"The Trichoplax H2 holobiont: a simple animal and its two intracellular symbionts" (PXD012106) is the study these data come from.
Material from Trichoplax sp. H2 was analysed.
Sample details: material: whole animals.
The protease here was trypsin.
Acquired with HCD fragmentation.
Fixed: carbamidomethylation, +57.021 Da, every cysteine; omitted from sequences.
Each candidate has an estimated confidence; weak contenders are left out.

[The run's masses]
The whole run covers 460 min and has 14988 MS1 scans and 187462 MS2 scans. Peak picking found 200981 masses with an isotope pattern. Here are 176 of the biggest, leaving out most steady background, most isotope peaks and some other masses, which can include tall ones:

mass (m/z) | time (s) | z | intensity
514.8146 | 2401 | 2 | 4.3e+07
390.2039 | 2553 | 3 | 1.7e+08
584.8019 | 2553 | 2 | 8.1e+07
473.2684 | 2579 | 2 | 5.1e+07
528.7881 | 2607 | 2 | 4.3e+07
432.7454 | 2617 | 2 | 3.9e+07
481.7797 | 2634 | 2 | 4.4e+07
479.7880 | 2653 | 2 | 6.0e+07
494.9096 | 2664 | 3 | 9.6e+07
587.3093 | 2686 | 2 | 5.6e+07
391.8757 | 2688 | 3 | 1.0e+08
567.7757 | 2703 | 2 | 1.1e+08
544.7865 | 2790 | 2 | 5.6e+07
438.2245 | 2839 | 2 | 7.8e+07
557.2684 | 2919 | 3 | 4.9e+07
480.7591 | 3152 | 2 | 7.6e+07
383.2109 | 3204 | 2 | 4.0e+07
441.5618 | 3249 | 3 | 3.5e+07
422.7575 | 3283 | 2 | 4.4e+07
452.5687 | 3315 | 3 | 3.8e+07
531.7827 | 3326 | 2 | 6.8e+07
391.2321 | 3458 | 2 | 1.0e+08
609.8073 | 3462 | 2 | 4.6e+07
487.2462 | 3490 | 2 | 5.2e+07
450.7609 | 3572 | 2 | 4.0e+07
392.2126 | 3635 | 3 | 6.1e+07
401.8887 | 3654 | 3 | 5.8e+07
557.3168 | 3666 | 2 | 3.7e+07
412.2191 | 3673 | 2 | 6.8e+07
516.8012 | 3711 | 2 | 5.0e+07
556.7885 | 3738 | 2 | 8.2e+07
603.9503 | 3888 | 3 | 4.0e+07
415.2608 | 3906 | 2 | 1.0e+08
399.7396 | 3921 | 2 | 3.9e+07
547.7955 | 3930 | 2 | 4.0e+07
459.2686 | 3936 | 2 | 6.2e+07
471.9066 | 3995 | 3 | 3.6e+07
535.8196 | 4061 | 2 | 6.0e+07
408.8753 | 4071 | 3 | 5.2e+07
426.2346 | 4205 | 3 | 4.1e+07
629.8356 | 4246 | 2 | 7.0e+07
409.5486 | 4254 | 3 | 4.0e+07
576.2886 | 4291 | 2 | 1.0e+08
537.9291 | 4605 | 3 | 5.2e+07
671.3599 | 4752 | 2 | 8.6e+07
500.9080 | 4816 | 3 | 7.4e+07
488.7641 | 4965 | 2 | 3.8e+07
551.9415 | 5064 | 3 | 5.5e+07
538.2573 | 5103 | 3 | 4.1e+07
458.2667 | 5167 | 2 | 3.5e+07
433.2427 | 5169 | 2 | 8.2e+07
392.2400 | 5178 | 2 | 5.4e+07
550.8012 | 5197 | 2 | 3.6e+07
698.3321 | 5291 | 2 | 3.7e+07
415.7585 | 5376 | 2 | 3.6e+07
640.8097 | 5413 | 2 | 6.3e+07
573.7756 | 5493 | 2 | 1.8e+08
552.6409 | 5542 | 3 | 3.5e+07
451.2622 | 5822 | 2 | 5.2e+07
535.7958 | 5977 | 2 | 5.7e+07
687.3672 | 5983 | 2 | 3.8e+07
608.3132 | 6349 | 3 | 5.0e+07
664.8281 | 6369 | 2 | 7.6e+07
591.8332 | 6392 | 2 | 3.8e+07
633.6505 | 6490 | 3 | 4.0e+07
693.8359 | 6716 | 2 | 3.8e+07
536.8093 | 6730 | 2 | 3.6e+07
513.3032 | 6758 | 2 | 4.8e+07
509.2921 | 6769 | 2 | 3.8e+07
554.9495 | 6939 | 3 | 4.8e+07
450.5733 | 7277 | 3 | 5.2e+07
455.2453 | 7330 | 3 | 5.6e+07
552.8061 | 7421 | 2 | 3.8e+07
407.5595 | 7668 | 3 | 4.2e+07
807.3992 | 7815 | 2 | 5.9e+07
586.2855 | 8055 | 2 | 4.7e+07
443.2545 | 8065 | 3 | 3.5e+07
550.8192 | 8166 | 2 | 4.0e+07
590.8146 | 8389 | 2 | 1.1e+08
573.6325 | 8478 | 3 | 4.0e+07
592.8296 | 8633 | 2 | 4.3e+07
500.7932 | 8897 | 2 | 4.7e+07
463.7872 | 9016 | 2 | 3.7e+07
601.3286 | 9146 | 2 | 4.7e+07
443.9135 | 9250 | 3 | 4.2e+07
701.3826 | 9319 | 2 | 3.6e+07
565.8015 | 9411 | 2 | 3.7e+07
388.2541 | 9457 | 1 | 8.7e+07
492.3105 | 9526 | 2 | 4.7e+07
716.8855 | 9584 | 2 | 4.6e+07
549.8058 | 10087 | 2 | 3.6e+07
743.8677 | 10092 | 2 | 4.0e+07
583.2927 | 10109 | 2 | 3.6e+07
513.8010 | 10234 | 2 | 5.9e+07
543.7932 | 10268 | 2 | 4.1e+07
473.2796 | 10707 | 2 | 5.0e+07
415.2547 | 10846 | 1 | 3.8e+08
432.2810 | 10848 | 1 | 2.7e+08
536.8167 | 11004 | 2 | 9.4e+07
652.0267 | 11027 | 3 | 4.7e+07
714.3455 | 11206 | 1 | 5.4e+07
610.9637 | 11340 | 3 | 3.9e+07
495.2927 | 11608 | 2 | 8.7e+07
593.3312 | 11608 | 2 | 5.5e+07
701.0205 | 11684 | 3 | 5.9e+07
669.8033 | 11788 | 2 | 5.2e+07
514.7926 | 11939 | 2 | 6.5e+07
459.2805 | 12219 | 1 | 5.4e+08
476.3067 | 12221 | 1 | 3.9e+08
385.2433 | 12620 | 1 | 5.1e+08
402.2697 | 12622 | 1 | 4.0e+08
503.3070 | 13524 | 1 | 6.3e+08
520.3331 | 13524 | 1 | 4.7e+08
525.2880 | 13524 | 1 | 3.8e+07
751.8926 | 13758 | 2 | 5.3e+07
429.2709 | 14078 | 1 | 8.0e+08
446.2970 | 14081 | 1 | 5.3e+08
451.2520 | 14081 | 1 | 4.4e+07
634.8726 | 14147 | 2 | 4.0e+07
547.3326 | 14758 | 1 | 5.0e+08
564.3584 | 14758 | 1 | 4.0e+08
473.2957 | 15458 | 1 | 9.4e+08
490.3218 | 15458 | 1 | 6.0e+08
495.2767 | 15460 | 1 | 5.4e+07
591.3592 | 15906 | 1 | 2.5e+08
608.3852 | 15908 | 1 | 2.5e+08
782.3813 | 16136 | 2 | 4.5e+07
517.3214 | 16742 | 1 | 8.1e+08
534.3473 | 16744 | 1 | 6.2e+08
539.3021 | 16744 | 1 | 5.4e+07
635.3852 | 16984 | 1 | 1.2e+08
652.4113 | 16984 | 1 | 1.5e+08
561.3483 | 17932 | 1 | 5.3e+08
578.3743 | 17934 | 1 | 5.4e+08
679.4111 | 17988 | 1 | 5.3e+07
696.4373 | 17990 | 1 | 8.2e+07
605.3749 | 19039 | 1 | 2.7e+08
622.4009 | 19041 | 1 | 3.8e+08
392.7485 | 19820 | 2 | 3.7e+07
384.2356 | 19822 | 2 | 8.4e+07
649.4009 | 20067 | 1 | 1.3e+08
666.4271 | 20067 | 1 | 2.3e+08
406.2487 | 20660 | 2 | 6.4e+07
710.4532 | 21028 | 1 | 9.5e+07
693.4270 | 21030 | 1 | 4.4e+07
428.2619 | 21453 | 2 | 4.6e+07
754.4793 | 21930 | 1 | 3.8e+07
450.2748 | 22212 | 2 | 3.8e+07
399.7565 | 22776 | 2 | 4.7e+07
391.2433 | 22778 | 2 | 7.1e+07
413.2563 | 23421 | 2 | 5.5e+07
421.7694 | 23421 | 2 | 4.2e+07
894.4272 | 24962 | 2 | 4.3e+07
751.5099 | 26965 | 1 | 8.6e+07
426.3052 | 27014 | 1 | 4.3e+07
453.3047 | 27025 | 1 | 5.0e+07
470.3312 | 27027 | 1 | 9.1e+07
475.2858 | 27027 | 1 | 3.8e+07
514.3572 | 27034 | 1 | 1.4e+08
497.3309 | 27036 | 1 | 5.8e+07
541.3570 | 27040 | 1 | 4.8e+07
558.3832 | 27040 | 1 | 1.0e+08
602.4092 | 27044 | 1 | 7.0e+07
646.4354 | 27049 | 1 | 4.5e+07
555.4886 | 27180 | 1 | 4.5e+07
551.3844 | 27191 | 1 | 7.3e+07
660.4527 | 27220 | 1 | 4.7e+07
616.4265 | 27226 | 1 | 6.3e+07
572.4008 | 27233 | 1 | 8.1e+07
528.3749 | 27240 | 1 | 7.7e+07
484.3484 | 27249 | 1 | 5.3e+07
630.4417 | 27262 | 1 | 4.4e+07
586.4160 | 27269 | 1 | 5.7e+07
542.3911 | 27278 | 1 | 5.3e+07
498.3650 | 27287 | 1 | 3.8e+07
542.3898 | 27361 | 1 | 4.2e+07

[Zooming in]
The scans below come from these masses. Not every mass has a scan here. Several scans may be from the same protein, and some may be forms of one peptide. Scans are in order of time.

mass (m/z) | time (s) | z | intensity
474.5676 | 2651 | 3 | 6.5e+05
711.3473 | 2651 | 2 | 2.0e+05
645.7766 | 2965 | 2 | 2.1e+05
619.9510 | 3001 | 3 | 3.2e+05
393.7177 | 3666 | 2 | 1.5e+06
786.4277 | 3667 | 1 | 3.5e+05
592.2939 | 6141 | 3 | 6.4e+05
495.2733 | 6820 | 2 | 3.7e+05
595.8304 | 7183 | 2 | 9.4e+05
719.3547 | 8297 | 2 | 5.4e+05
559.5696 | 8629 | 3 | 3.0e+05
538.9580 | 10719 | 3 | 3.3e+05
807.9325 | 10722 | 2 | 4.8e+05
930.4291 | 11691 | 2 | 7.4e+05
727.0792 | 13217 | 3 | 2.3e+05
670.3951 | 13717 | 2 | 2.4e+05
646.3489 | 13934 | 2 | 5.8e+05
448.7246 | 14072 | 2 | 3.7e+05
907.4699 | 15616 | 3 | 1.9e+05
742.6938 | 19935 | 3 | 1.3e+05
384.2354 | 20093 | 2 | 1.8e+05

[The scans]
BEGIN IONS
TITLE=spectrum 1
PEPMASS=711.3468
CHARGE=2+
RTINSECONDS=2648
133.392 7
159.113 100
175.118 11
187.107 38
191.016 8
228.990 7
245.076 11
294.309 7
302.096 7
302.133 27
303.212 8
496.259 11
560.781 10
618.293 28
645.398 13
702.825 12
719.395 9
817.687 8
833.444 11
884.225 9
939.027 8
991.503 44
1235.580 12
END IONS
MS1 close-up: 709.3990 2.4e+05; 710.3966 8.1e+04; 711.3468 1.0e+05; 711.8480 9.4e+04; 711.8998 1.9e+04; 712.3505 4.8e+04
Hits:
  SVDEGTNSDTLKR, probability 99%
Assigned peaks: 159.11 is a2, 175.12 is y1, 187.11 is b2, 245.08 is internal DE, 302.10 is internal DEG, 302.13 is b3, 303.21 is y2, 496.26 is y9²⁺, 560.78 is y10²⁺, 618.29 is y11²⁺, 702.83 is p-NH3²⁺, 719.40 is y6, 833.44 is y7, 991.50 is y9, 1235.58 is y11

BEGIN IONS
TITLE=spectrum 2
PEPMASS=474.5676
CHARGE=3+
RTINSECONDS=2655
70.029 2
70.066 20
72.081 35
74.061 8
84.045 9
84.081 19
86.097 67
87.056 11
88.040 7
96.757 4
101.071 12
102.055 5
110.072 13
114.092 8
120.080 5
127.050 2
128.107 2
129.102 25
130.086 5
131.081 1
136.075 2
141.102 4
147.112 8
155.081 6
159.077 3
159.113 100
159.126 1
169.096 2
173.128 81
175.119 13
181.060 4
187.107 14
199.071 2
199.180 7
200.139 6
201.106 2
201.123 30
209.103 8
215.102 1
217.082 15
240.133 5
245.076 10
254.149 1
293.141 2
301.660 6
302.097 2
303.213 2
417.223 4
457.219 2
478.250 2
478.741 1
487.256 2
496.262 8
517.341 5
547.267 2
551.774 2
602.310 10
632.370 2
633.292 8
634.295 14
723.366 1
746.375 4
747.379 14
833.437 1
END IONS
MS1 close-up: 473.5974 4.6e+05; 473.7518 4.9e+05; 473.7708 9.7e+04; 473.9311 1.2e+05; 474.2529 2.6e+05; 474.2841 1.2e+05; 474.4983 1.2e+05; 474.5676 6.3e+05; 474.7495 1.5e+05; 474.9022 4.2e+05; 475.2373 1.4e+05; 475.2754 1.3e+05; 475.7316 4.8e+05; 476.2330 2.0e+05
Same neutral mass as scan 1, in a different charge state and at about the same time. Shared peaks include scan 1's b2, y1, y2, y7 and y9²⁺.
Hits:
  SVDEGTNSDTLKR, probability 99%
Assigned peaks: 72.08 is immonium V, 74.06 is immonium T, 84.05 is immonium E-H2O, 84.08 is immonium K-NH3, 86.10 is immonium L/I, 87.06 is immonium N, 88.04 is immonium D, 102.06 is immonium E, 159.11 is a2, 169.10 is b2-H2O, 175.12 is y1, 187.11 is b2, 200.14 is y3-NH3²⁺, 302.10 is internal DEG, 303.21 is y2, 417.22 is y7²⁺, 487.26 is y9-H2O²⁺, 496.26 is y9²⁺, 517.34 is y4, 551.77 is y10-H2O²⁺, 632.37 is y5, 833.44 is y7

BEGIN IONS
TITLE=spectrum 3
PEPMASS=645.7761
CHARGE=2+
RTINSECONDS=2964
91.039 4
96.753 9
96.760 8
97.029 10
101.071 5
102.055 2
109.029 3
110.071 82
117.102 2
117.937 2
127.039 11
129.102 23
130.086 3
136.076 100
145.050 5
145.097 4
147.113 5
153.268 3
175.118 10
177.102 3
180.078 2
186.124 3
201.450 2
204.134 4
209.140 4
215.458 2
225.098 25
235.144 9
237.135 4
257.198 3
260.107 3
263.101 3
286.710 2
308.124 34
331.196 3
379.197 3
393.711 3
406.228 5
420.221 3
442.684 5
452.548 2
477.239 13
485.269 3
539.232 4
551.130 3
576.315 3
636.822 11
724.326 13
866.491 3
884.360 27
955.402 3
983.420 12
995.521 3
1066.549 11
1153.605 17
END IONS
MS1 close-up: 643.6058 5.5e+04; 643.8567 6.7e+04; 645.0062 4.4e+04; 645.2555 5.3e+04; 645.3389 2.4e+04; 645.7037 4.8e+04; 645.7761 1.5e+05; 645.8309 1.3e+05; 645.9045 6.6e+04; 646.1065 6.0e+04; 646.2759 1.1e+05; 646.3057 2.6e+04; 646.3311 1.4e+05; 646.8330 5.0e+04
Hits:
  SGYVCCGTTTGK, probability 99%
Assigned peaks: 129.10 is y1-H2O, 130.09 is y1-NH3, 136.08 is immonium Y, 147.11 is y1, 186.12 is y2-H2O, 204.13 is y2, 308.12 is b3, 406.23 is y4, 442.68 is y8²⁺, 724.33 is y7, 884.36 is y8, 983.42 is y9

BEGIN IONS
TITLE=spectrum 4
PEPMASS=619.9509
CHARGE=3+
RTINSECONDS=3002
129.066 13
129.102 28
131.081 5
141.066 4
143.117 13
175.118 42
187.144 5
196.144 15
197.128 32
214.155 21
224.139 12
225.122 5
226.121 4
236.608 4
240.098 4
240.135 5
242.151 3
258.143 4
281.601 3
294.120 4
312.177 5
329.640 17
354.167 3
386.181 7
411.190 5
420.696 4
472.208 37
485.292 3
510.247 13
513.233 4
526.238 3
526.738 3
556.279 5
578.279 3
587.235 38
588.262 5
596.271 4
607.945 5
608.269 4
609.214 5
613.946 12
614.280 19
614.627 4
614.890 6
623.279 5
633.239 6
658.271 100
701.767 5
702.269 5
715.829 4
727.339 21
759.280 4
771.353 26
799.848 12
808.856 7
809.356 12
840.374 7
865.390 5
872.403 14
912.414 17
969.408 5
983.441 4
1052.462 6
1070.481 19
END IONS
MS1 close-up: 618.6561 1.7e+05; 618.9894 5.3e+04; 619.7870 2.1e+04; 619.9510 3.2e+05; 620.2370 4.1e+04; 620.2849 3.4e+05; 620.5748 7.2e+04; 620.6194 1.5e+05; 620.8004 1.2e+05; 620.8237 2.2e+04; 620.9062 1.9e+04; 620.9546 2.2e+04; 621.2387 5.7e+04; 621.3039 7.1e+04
Hits: unknown

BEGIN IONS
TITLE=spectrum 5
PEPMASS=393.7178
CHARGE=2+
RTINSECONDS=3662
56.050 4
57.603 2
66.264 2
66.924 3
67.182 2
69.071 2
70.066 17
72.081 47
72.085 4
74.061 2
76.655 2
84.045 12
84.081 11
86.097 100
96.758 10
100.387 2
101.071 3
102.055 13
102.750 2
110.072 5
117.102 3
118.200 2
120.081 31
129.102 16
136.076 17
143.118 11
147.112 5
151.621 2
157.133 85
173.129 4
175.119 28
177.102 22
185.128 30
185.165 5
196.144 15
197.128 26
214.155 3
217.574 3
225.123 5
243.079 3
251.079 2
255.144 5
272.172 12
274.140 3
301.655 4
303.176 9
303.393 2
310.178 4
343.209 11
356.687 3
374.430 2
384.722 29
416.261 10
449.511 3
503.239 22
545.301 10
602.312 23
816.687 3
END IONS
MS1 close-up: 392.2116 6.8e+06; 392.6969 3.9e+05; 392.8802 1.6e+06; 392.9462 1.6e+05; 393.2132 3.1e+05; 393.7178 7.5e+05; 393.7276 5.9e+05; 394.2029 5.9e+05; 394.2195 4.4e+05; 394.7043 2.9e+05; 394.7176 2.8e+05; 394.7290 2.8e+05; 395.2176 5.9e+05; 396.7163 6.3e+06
Hits:
  AIVCAPR, probability 95%
Assigned peaks: 70.07 is immonium P, 72.08 is immonium V, 86.10 is immonium L/I, 157.13 is a2, 175.12 is y1, 185.13 is b2, 255.14 is y2-NH3, 272.17 is y2, 301.66 is y5²⁺, 343.21 is y3, 503.24 is y4, 602.31 is y5

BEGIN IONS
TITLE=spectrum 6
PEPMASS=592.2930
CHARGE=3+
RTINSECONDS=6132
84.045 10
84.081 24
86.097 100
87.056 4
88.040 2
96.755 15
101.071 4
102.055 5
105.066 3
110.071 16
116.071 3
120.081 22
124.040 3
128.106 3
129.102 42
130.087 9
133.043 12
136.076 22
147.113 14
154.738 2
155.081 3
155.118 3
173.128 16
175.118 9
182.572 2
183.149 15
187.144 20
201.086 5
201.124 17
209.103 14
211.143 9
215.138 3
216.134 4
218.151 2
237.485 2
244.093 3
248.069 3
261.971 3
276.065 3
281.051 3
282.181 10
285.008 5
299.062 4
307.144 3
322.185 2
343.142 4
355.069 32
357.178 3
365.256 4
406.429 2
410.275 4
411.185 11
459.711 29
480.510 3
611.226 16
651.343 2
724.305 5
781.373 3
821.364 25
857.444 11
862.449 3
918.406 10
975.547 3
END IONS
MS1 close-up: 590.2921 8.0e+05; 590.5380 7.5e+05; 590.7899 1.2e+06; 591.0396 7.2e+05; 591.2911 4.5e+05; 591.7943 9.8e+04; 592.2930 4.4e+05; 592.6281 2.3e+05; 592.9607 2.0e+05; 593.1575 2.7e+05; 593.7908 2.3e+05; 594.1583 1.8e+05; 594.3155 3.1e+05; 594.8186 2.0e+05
Hits:
  ISCSKPLAPPLGSCCK, probability 90%
Assigned peaks: 84.08 is immonium K-NH3, 86.10 is immonium L/I, 129.10 is y1-H2O, 130.09 is y1-NH3, 133.04 is immonium C(cam), 147.11 is y1, 173.13 is a2, 183.15 is internal PL-CO, 201.12 is b2, 211.14 is internal PL, 216.13 is internal SK, 248.07 is internal SC, 282.18 is internal PLA, 307.14 is y2, 343.14 is b3-H2O, 410.28 is internal KPLA, 411.19 is y7²⁺, 459.71 is y8²⁺, 611.23 is y5, 724.31 is y6, 821.36 is y7, 857.44 is b8, 918.41 is y8

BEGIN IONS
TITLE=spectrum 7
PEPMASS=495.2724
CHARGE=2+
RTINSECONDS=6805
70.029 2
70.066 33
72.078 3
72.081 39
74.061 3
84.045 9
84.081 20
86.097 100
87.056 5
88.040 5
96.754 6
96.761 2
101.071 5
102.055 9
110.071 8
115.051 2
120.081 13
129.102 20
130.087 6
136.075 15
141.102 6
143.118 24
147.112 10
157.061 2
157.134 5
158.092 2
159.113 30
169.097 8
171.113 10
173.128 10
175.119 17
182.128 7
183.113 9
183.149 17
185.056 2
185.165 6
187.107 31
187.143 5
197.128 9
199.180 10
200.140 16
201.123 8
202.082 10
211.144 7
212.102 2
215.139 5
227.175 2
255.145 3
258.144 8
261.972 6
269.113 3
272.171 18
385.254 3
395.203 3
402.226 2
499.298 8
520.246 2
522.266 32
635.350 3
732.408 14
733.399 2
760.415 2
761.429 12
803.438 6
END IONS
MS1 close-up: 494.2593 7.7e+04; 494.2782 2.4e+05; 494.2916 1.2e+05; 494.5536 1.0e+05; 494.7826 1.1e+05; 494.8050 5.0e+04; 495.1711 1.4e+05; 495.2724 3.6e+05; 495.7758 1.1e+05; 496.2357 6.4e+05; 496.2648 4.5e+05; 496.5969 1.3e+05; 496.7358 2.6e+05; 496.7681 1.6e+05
Hits:
  SVAPIPYSR, probability 98%
Assigned peaks: 70.07 is immonium P, 72.08 is immonium V, 86.10 is immonium L/I, 136.08 is immonium Y, 143.12 is internal VA-CO, 158.09 is y1-NH3, 159.11 is a2, 169.10 is b2-H2O, 171.11 is internal VA, 175.12 is y1, 183.15 is internal PI-CO, 187.11 is b2, 211.14 is internal PI, 258.14 is b3, 402.23 is y7²⁺, 522.27 is y4, 635.35 is y5, 732.41 is y6, 803.44 is y7

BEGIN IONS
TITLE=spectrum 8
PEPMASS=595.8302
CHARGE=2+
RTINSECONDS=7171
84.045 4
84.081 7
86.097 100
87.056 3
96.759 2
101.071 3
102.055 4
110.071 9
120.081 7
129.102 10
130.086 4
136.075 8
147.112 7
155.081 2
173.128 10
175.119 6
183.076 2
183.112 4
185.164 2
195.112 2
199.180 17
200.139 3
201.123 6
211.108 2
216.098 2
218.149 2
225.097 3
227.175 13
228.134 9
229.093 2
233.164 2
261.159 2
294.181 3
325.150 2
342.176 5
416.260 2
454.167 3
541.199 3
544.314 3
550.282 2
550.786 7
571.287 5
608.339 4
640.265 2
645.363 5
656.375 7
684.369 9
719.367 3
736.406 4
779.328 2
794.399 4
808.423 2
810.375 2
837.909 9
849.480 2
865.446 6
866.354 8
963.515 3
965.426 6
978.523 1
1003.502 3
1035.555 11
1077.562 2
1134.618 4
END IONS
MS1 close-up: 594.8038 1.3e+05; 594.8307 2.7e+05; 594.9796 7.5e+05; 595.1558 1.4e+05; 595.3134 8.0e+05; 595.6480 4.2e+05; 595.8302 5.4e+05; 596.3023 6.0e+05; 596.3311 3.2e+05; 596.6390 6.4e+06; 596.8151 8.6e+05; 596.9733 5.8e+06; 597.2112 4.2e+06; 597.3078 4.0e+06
Hits:
  INNLQSGAVFK, probability 99%
Assigned peaks: 84.05 is immonium Q-NH3, 84.08 is immonium K-NH3, 86.10 is immonium L/I, 87.06 is immonium N, 101.07 is immonium Q, 120.08 is immonium F, 129.10 is y1-H2O, 130.09 is y1-NH3, 147.11 is y1, 200.14 is a2, 211.11 is b2-NH3, 216.10 is internal QS, 228.13 is b2, 229.09 is internal NN, 261.16 is y5²⁺, 294.18 is y2, 325.15 is b3-NH3, 342.18 is b3, 608.34 is y6, 719.37 is y7-NH3, 736.41 is y7, 849.48 is y8, 963.52 is y9, 1077.56 is y10
Probable co-eluting peptide: ISNDSHVGLGYTQQLR [z=3] - 175.12 is y1, 201.12 is b2, 416.26 is y3, 645.36 is y5, 810.38 is b8, 865.45 is y7, 1035.56 is y9, 1134.62 is y10

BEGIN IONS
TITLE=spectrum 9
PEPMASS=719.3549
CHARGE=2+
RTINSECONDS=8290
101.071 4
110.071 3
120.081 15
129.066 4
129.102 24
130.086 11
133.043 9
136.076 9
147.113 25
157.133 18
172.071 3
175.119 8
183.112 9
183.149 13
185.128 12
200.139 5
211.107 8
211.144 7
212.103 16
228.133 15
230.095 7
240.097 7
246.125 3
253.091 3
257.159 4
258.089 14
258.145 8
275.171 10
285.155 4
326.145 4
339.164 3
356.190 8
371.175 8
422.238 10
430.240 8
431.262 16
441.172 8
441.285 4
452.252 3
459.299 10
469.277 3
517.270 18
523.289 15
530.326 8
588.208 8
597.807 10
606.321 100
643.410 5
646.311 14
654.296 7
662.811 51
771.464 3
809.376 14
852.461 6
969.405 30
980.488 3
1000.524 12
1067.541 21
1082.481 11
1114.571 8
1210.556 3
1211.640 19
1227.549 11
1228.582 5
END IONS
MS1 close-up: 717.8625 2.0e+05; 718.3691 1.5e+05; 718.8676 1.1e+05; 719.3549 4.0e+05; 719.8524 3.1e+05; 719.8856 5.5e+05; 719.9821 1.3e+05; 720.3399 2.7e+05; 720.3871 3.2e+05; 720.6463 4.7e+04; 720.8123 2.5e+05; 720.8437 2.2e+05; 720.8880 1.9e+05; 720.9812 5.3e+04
Hits:
  LPCSQDTITFQK, probability 99%
Assigned peaks: 101.07 is immonium Q, 120.08 is immonium F, 129.10 is y1-H2O, 130.09 is y1-NH3, 133.04 is immonium C(cam), 147.11 is y1, 183.15 is a2, 211.14 is b2, 257.16 is y2-H2O, 258.15 is y2-NH3, 275.17 is y2, 371.18 is b3, 422.24 is y3, 523.29 is y4, 588.21 is internal PCSQD, 654.30 is y11-NH3²⁺, 662.81 is y11²⁺, 852.46 is y7, 980.49 is y8, 1067.54 is y9, 1210.56 is y10-NH3, 1227.55 is y10

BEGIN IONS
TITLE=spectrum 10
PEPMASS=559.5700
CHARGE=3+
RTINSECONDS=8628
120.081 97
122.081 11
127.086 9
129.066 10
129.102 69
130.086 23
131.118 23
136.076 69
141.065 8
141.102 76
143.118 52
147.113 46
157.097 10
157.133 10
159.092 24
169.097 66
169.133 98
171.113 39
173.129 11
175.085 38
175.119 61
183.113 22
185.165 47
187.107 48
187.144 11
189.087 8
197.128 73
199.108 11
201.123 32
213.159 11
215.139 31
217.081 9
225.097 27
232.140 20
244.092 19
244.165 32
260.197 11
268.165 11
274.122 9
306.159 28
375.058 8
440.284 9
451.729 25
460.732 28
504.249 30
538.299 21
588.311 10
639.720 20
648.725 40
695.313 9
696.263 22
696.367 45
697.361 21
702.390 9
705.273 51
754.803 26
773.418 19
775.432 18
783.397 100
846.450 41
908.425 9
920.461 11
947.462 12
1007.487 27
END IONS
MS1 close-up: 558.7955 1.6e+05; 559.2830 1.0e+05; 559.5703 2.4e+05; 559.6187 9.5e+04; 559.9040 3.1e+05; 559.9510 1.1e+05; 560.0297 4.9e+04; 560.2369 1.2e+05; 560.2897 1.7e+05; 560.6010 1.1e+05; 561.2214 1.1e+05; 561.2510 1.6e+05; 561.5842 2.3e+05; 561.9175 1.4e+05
Hits: none found

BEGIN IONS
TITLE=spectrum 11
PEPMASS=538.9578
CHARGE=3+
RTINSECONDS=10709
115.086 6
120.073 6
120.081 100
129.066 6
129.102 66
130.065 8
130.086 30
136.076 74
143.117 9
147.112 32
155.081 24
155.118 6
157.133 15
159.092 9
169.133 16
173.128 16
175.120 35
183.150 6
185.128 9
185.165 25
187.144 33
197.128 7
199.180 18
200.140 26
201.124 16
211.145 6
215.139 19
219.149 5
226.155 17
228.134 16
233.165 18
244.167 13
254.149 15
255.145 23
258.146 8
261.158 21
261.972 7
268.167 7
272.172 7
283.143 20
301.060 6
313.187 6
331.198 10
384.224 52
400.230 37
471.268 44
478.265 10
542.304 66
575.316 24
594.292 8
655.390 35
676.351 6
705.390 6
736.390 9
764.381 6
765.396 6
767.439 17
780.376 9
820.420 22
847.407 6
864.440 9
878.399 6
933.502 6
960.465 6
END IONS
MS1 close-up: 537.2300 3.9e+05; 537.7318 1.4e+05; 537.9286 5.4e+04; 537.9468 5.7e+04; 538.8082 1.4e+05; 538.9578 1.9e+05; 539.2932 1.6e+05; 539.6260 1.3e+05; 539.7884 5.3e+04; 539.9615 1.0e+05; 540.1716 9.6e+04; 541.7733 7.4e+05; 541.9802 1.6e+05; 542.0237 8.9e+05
Hits:
  FLSQNEQIIAAGAPR, probability 99%
Assigned peaks: 120.08 is immonium F, 175.12 is y1, 233.17 is a2, 255.15 is y2-NH3, 261.16 is b2, 272.17 is y2, 313.19 is internal IAAG, 400.23 is y4, 471.27 is y5, 542.30 is y6, 655.39 is y7

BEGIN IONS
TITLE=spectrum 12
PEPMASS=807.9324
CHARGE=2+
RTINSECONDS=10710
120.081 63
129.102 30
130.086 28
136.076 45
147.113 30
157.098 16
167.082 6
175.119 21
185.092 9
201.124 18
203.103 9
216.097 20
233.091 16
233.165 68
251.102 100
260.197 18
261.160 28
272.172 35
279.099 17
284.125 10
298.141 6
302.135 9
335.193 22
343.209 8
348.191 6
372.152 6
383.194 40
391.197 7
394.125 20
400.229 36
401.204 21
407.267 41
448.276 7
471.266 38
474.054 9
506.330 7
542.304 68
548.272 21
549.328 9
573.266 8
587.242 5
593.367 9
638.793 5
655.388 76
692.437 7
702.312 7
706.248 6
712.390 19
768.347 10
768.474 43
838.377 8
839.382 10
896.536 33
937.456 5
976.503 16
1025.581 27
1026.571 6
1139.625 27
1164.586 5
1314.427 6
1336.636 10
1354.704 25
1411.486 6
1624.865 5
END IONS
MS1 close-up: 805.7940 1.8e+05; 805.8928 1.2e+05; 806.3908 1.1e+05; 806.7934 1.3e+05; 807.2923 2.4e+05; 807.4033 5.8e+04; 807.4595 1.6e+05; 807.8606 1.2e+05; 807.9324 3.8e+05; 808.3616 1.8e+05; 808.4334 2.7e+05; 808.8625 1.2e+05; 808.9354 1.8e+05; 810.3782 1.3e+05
The same neutral mass as scan 11, at another charge and at about the same time. Shared peaks include scan 11's b2, y1, y2, y4, y5, y6 and y7.
Hits:
  FLSQNEQIIAAGAPR, probability 99%
Assigned peaks: 120.08 is immonium F, 175.12 is y1, 201.12 is internal LS, 216.10 is internal SQ, 233.17 is a2, 261.16 is b2, 272.17 is y2, 343.21 is y3, 348.19 is b3, 372.15 is internal QNE, 400.23 is y4, 471.27 is y5, 542.30 is y6, 573.27 is b5-NH3, 655.39 is y7, 702.31 is b6-NH3, 768.47 is y8, 896.54 is y9, 1025.58 is y10, 1139.63 is y11, 1354.70 is y13

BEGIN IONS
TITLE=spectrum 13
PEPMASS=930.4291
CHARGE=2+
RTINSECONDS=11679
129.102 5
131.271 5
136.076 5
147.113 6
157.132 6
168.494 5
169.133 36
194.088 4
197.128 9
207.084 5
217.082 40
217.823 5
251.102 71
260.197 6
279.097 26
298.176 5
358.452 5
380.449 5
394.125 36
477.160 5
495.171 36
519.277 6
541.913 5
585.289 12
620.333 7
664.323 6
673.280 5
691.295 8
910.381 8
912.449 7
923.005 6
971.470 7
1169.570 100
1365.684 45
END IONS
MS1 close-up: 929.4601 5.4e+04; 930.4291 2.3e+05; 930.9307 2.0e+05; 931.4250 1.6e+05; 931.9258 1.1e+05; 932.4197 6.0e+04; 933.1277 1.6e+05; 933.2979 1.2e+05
Hits:
  DYDTPVPTTSYTGSDLK, probability 99%
Assigned peaks: 129.10 is y1-H2O, 136.08 is immonium Y, 147.11 is y1, 169.13 is internal PV-CO, 197.13 is internal PV, 217.08 is internal DT, 251.10 is a2, 260.20 is y2, 279.10 is b2, 298.18 is internal TPV, 394.13 is b3, 477.16 is b4-H2O, 495.17 is b4, 519.28 is y5, 585.29 is y11²⁺, 620.33 is y6, 673.28 is b6-H2O, 691.30 is b6, 971.47 is y9, 1169.57 is y11, 1365.68 is y13

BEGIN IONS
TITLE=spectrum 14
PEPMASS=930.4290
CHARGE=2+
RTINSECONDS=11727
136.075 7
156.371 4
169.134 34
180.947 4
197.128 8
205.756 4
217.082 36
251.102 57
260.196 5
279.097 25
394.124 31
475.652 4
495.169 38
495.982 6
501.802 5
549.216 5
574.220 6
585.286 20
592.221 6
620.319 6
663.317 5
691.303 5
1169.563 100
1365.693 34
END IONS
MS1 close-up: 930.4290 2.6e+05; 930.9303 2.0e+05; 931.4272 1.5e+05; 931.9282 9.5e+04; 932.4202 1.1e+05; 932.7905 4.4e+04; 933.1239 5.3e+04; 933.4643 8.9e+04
The same precursor as scan 13. Recurring here: scan 13's b2, b3, b4, y2, y6, y11, y11²⁺ and y13.
Hits:
  DYDTPVPTTSYTGSDLK, probability 90%
Assigned peaks: 136.08 is immonium Y, 169.13 is internal PV-CO, 197.13 is internal PV, 217.08 is internal DT, 251.10 is a2, 260.20 is y2, 279.10 is b2, 394.12 is b3, 495.17 is b4, 574.22 is b5-H2O, 585.29 is y11²⁺, 592.22 is b5, 620.32 is y6, 1169.56 is y11, 1365.69 is y13

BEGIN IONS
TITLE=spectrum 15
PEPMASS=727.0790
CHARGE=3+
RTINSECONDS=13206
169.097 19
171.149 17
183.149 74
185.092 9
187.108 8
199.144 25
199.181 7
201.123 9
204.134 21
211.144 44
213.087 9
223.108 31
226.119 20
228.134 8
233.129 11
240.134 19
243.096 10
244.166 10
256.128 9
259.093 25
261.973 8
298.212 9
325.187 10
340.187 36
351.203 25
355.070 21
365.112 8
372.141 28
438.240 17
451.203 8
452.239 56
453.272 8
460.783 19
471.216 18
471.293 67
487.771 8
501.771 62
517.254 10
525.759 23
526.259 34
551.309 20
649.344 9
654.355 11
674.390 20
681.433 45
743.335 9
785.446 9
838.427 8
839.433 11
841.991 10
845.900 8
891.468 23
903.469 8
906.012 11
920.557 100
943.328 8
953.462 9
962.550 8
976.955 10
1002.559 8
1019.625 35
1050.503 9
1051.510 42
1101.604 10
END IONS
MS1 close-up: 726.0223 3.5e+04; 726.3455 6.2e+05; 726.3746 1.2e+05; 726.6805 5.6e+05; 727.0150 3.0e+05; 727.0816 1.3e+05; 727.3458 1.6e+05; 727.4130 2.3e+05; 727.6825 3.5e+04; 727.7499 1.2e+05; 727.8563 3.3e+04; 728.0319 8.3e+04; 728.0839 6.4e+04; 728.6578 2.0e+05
Hits:
  SAPLELGQQHVVPAAPLPQVK, probability 90%
Assigned peaks: 228.13 is a3, 240.13 is internal PAA, 256.13 is b3, 325.19 is internal PQV, 340.19 is internal PLE, 351.20 is b4-H2O, 451.20 is internal GQQH, 453.27 is internal PLEL, 460.78 is y9²⁺, 471.29 is y4, 674.39 is y19³⁺, 681.43 is y6, 906.01 is y17²⁺, 920.56 is y9, 962.55 is y18²⁺, 1002.56 is y19-NH3²⁺, 1019.63 is y10

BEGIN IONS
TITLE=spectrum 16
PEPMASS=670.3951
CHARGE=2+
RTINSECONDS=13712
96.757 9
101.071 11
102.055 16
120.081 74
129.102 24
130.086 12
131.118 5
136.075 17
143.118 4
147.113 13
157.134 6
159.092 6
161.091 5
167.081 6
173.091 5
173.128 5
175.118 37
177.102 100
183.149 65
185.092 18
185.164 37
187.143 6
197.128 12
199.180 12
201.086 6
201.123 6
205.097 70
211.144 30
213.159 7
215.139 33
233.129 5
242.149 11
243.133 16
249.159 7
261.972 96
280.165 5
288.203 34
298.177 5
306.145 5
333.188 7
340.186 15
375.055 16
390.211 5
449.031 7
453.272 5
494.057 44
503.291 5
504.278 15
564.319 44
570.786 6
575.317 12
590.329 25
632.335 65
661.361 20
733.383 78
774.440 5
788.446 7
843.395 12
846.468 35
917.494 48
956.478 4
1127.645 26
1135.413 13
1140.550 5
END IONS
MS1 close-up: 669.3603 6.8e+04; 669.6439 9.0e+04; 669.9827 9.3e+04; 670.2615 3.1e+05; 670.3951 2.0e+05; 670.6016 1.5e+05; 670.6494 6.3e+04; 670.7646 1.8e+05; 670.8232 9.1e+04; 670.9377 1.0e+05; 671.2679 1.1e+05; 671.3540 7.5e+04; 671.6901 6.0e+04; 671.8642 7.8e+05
Hits:
  VIPIELSQELAK, probability 90%
Assigned peaks: 101.07 is immonium Q, 102.06 is immonium E, 129.10 is y1-H2O, 130.09 is y1-NH3, 147.11 is y1, 185.16 is a2, 201.12 is y2-NH3, 213.16 is b2, 564.32 is y10²⁺, 788.45 is y7, 917.49 is y8

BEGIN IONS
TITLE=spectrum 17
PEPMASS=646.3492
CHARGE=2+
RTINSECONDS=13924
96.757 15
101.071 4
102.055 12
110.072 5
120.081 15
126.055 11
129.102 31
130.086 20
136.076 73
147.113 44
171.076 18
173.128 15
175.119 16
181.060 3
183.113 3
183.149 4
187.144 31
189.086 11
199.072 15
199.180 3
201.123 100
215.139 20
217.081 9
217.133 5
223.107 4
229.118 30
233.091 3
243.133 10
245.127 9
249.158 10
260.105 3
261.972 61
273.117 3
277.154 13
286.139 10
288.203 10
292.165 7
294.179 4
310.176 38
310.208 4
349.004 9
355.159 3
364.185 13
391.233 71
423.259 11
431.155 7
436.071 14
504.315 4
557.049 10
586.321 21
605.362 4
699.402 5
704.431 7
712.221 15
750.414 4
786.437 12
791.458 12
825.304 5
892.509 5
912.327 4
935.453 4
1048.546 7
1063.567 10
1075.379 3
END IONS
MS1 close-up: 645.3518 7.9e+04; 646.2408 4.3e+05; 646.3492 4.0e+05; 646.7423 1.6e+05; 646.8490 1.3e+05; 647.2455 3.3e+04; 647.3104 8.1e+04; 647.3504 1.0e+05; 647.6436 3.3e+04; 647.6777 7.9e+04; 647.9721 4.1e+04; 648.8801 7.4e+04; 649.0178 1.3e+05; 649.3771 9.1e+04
Hits:
  DLGNTSVTIPFK, probability 99%
Assigned peaks: 120.08 is immonium F, 129.10 is y1-H2O, 130.09 is y1-NH3, 147.11 is y1, 201.12 is a2, 229.12 is b2, 273.12 is internal GNT, 277.15 is y2-NH3, 286.14 is b3, 294.18 is y2, 391.23 is y3, 504.32 is y4, 605.36 is y5, 704.43 is y6, 791.46 is y7, 892.51 is y8, 1063.57 is y10

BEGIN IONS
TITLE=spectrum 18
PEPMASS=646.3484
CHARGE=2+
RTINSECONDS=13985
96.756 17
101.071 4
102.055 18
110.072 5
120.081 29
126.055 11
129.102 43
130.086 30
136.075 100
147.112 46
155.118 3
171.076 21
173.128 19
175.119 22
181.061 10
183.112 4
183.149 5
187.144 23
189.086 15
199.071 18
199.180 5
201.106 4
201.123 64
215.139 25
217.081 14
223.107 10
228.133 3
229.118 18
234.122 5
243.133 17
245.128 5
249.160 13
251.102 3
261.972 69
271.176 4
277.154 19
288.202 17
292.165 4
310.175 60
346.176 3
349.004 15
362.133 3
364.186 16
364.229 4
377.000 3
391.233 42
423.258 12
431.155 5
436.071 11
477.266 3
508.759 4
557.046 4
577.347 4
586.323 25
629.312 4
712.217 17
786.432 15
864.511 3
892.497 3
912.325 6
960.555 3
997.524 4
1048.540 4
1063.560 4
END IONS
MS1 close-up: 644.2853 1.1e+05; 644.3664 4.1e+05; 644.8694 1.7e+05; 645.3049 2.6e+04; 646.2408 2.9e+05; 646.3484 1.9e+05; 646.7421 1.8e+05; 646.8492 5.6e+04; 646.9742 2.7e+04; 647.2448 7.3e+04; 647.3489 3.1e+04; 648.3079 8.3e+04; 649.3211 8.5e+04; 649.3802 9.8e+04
Same precursor as scan 17. Shared peaks include scan 17's b2, y1 and y3.
Hits:
  DLGNTSVTIPFK, probability 90%
Assigned peaks: 120.08 is immonium F, 129.10 is y1-H2O, 130.09 is y1-NH3, 147.11 is y1, 201.12 is a2, 229.12 is b2, 277.15 is y2-NH3, 391.23 is y3

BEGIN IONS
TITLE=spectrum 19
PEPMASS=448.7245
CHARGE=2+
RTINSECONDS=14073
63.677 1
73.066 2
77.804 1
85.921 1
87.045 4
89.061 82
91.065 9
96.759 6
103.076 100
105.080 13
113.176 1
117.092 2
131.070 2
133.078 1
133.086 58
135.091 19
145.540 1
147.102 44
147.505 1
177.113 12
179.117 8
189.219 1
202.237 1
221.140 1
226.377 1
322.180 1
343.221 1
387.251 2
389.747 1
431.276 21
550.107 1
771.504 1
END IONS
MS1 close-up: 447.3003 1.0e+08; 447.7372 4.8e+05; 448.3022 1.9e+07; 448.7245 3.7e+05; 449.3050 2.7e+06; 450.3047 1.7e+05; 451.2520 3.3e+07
Hits:
  M[Oxidation]GNFRQK, probability 60%
Assigned peaks: 431.28 is y3

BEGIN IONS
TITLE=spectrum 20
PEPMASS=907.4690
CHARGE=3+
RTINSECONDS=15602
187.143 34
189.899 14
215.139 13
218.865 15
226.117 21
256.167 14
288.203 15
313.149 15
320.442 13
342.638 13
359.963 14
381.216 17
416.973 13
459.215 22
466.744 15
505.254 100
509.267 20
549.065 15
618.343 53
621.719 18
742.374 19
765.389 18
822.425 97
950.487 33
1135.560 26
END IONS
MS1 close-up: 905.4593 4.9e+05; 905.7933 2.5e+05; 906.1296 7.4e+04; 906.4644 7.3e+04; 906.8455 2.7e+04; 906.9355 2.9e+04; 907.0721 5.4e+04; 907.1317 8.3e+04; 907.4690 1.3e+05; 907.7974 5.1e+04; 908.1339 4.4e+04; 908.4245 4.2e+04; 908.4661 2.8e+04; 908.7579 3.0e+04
Hits: none found

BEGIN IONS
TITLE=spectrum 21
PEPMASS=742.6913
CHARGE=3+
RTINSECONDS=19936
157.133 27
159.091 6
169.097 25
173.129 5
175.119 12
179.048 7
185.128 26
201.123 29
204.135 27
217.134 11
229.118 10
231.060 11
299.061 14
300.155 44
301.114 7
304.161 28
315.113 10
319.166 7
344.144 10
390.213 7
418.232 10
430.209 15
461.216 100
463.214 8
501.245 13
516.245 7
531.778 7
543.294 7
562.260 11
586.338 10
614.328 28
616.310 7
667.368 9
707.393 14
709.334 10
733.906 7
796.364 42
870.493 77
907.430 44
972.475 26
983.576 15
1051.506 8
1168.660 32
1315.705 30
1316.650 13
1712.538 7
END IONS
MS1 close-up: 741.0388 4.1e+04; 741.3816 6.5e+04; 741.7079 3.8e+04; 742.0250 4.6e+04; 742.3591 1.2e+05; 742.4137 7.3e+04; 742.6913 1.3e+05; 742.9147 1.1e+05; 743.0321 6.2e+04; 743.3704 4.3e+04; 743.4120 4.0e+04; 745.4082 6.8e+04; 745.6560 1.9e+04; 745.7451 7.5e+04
Hits: not identified
Some peaks fit a peptide that may have been co-isolated: APFGQLPILEVDGK [z=2] - 169.10 is b2, 204.14 is y2, 418.23 is y4, 501.25 is b5, 614.33 is b6, 870.49 is y8, 983.58 is y9, 1168.66 is y11

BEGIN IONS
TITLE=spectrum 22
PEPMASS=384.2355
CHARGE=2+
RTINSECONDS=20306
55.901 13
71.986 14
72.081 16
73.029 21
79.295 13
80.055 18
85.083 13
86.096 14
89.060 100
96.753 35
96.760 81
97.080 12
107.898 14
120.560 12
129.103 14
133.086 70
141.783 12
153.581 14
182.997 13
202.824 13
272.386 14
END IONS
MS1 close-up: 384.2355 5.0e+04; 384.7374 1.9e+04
Hits:
  KAKGAHR, probability 45%
Assigned peaks: no ion series assigned

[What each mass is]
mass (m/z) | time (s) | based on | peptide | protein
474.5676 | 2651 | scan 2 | SVDEGTNSDTLKR | Cell division control protein 73 C-terminal domain-containing protein (B3RNI8)
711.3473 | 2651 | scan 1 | SVDEGTNSDTLKR | Cell division control protein 73 C-terminal domain-containing protein (B3RNI8)
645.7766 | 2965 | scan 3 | SGYVCCGTTTGK | USP domain-containing protein (B3S8A9)
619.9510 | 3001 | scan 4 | no label | -
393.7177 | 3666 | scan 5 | AIVCAPR | Uncharacterized protein (B3RTH1)
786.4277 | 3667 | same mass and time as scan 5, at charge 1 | AIVCAPR | Uncharacterized protein (B3RTH1)
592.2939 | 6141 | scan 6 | ISCSKPLAPPLGSCCK | Protein amnionless (B3SA84)
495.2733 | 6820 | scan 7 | SVAPIPYSR | Cell division control protein 73 C-terminal domain-containing protein (B3RNI8)
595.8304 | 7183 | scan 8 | INNLQSGAVFK | Uncharacterized protein (B3RTH1)
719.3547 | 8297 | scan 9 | LPCSQDTITFQK | Protein amnionless (B3SA84)
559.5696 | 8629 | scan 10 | no label | -
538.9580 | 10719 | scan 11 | FLSQNEQIIAAGAPR | Uncharacterized protein (B3RTH1)
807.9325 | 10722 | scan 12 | FLSQNEQIIAAGAPR | Uncharacterized protein (B3RTH1)
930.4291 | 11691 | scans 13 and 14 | DYDTPVPTTSYTGSDLK | Uncharacterized protein (B3RTH1)
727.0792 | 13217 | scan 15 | SAPLELGQQHVVPAAPLPQVK | Cell division control protein 73 C-terminal domain-containing protein (B3RNI8)
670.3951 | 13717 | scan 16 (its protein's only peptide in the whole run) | VIPIELSQELAK | Serine hydrolase domain-containing protein (B3RJ41) (rests on one peptide)
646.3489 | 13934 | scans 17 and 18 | DLGNTSVTIPFK | Cell division control protein 73 C-terminal domain-containing protein (B3RNI8)
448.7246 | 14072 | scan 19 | M[Oxidation]GNFRQK (uncertain) | USP domain-containing protein (B3S8A9), if the peptide is right
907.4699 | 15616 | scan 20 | no label | -
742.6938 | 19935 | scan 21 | no label | -
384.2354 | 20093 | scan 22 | KAKGAHR (only a guess) | Cell division control protein 73 C-terminal domain-containing protein (B3RNI8), if the peptide is right

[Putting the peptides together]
- Scans 1, 2, 7, 15, 17 and 18: 4 peptides of Cell division control protein 73 C-terminal domain-containing protein (TRIADDRAFT_53180, B3RNI8, Trichoplax adhaerens). These scans cover residues 111-131, 133-145, 285-293 and 417-428 of its 534 residues. Scan 22 may belong here too.
- Scans 5, 8, 11, 12, 13 and 14: 4 peptides of Uncharacterized protein (TRIADDRAFT_54964, B3RTH1, Trichoplax adhaerens). These scans cover residues 79-89, 149-155, 290-304 and 844-860 of its 998 residues.
- Scans 6 and 9: 2 peptides of Protein amnionless (TRIADDRAFT_61172, B3SA84, Trichoplax adhaerens). These scans cover residues 44-55 and 249-264 of its 342 residues.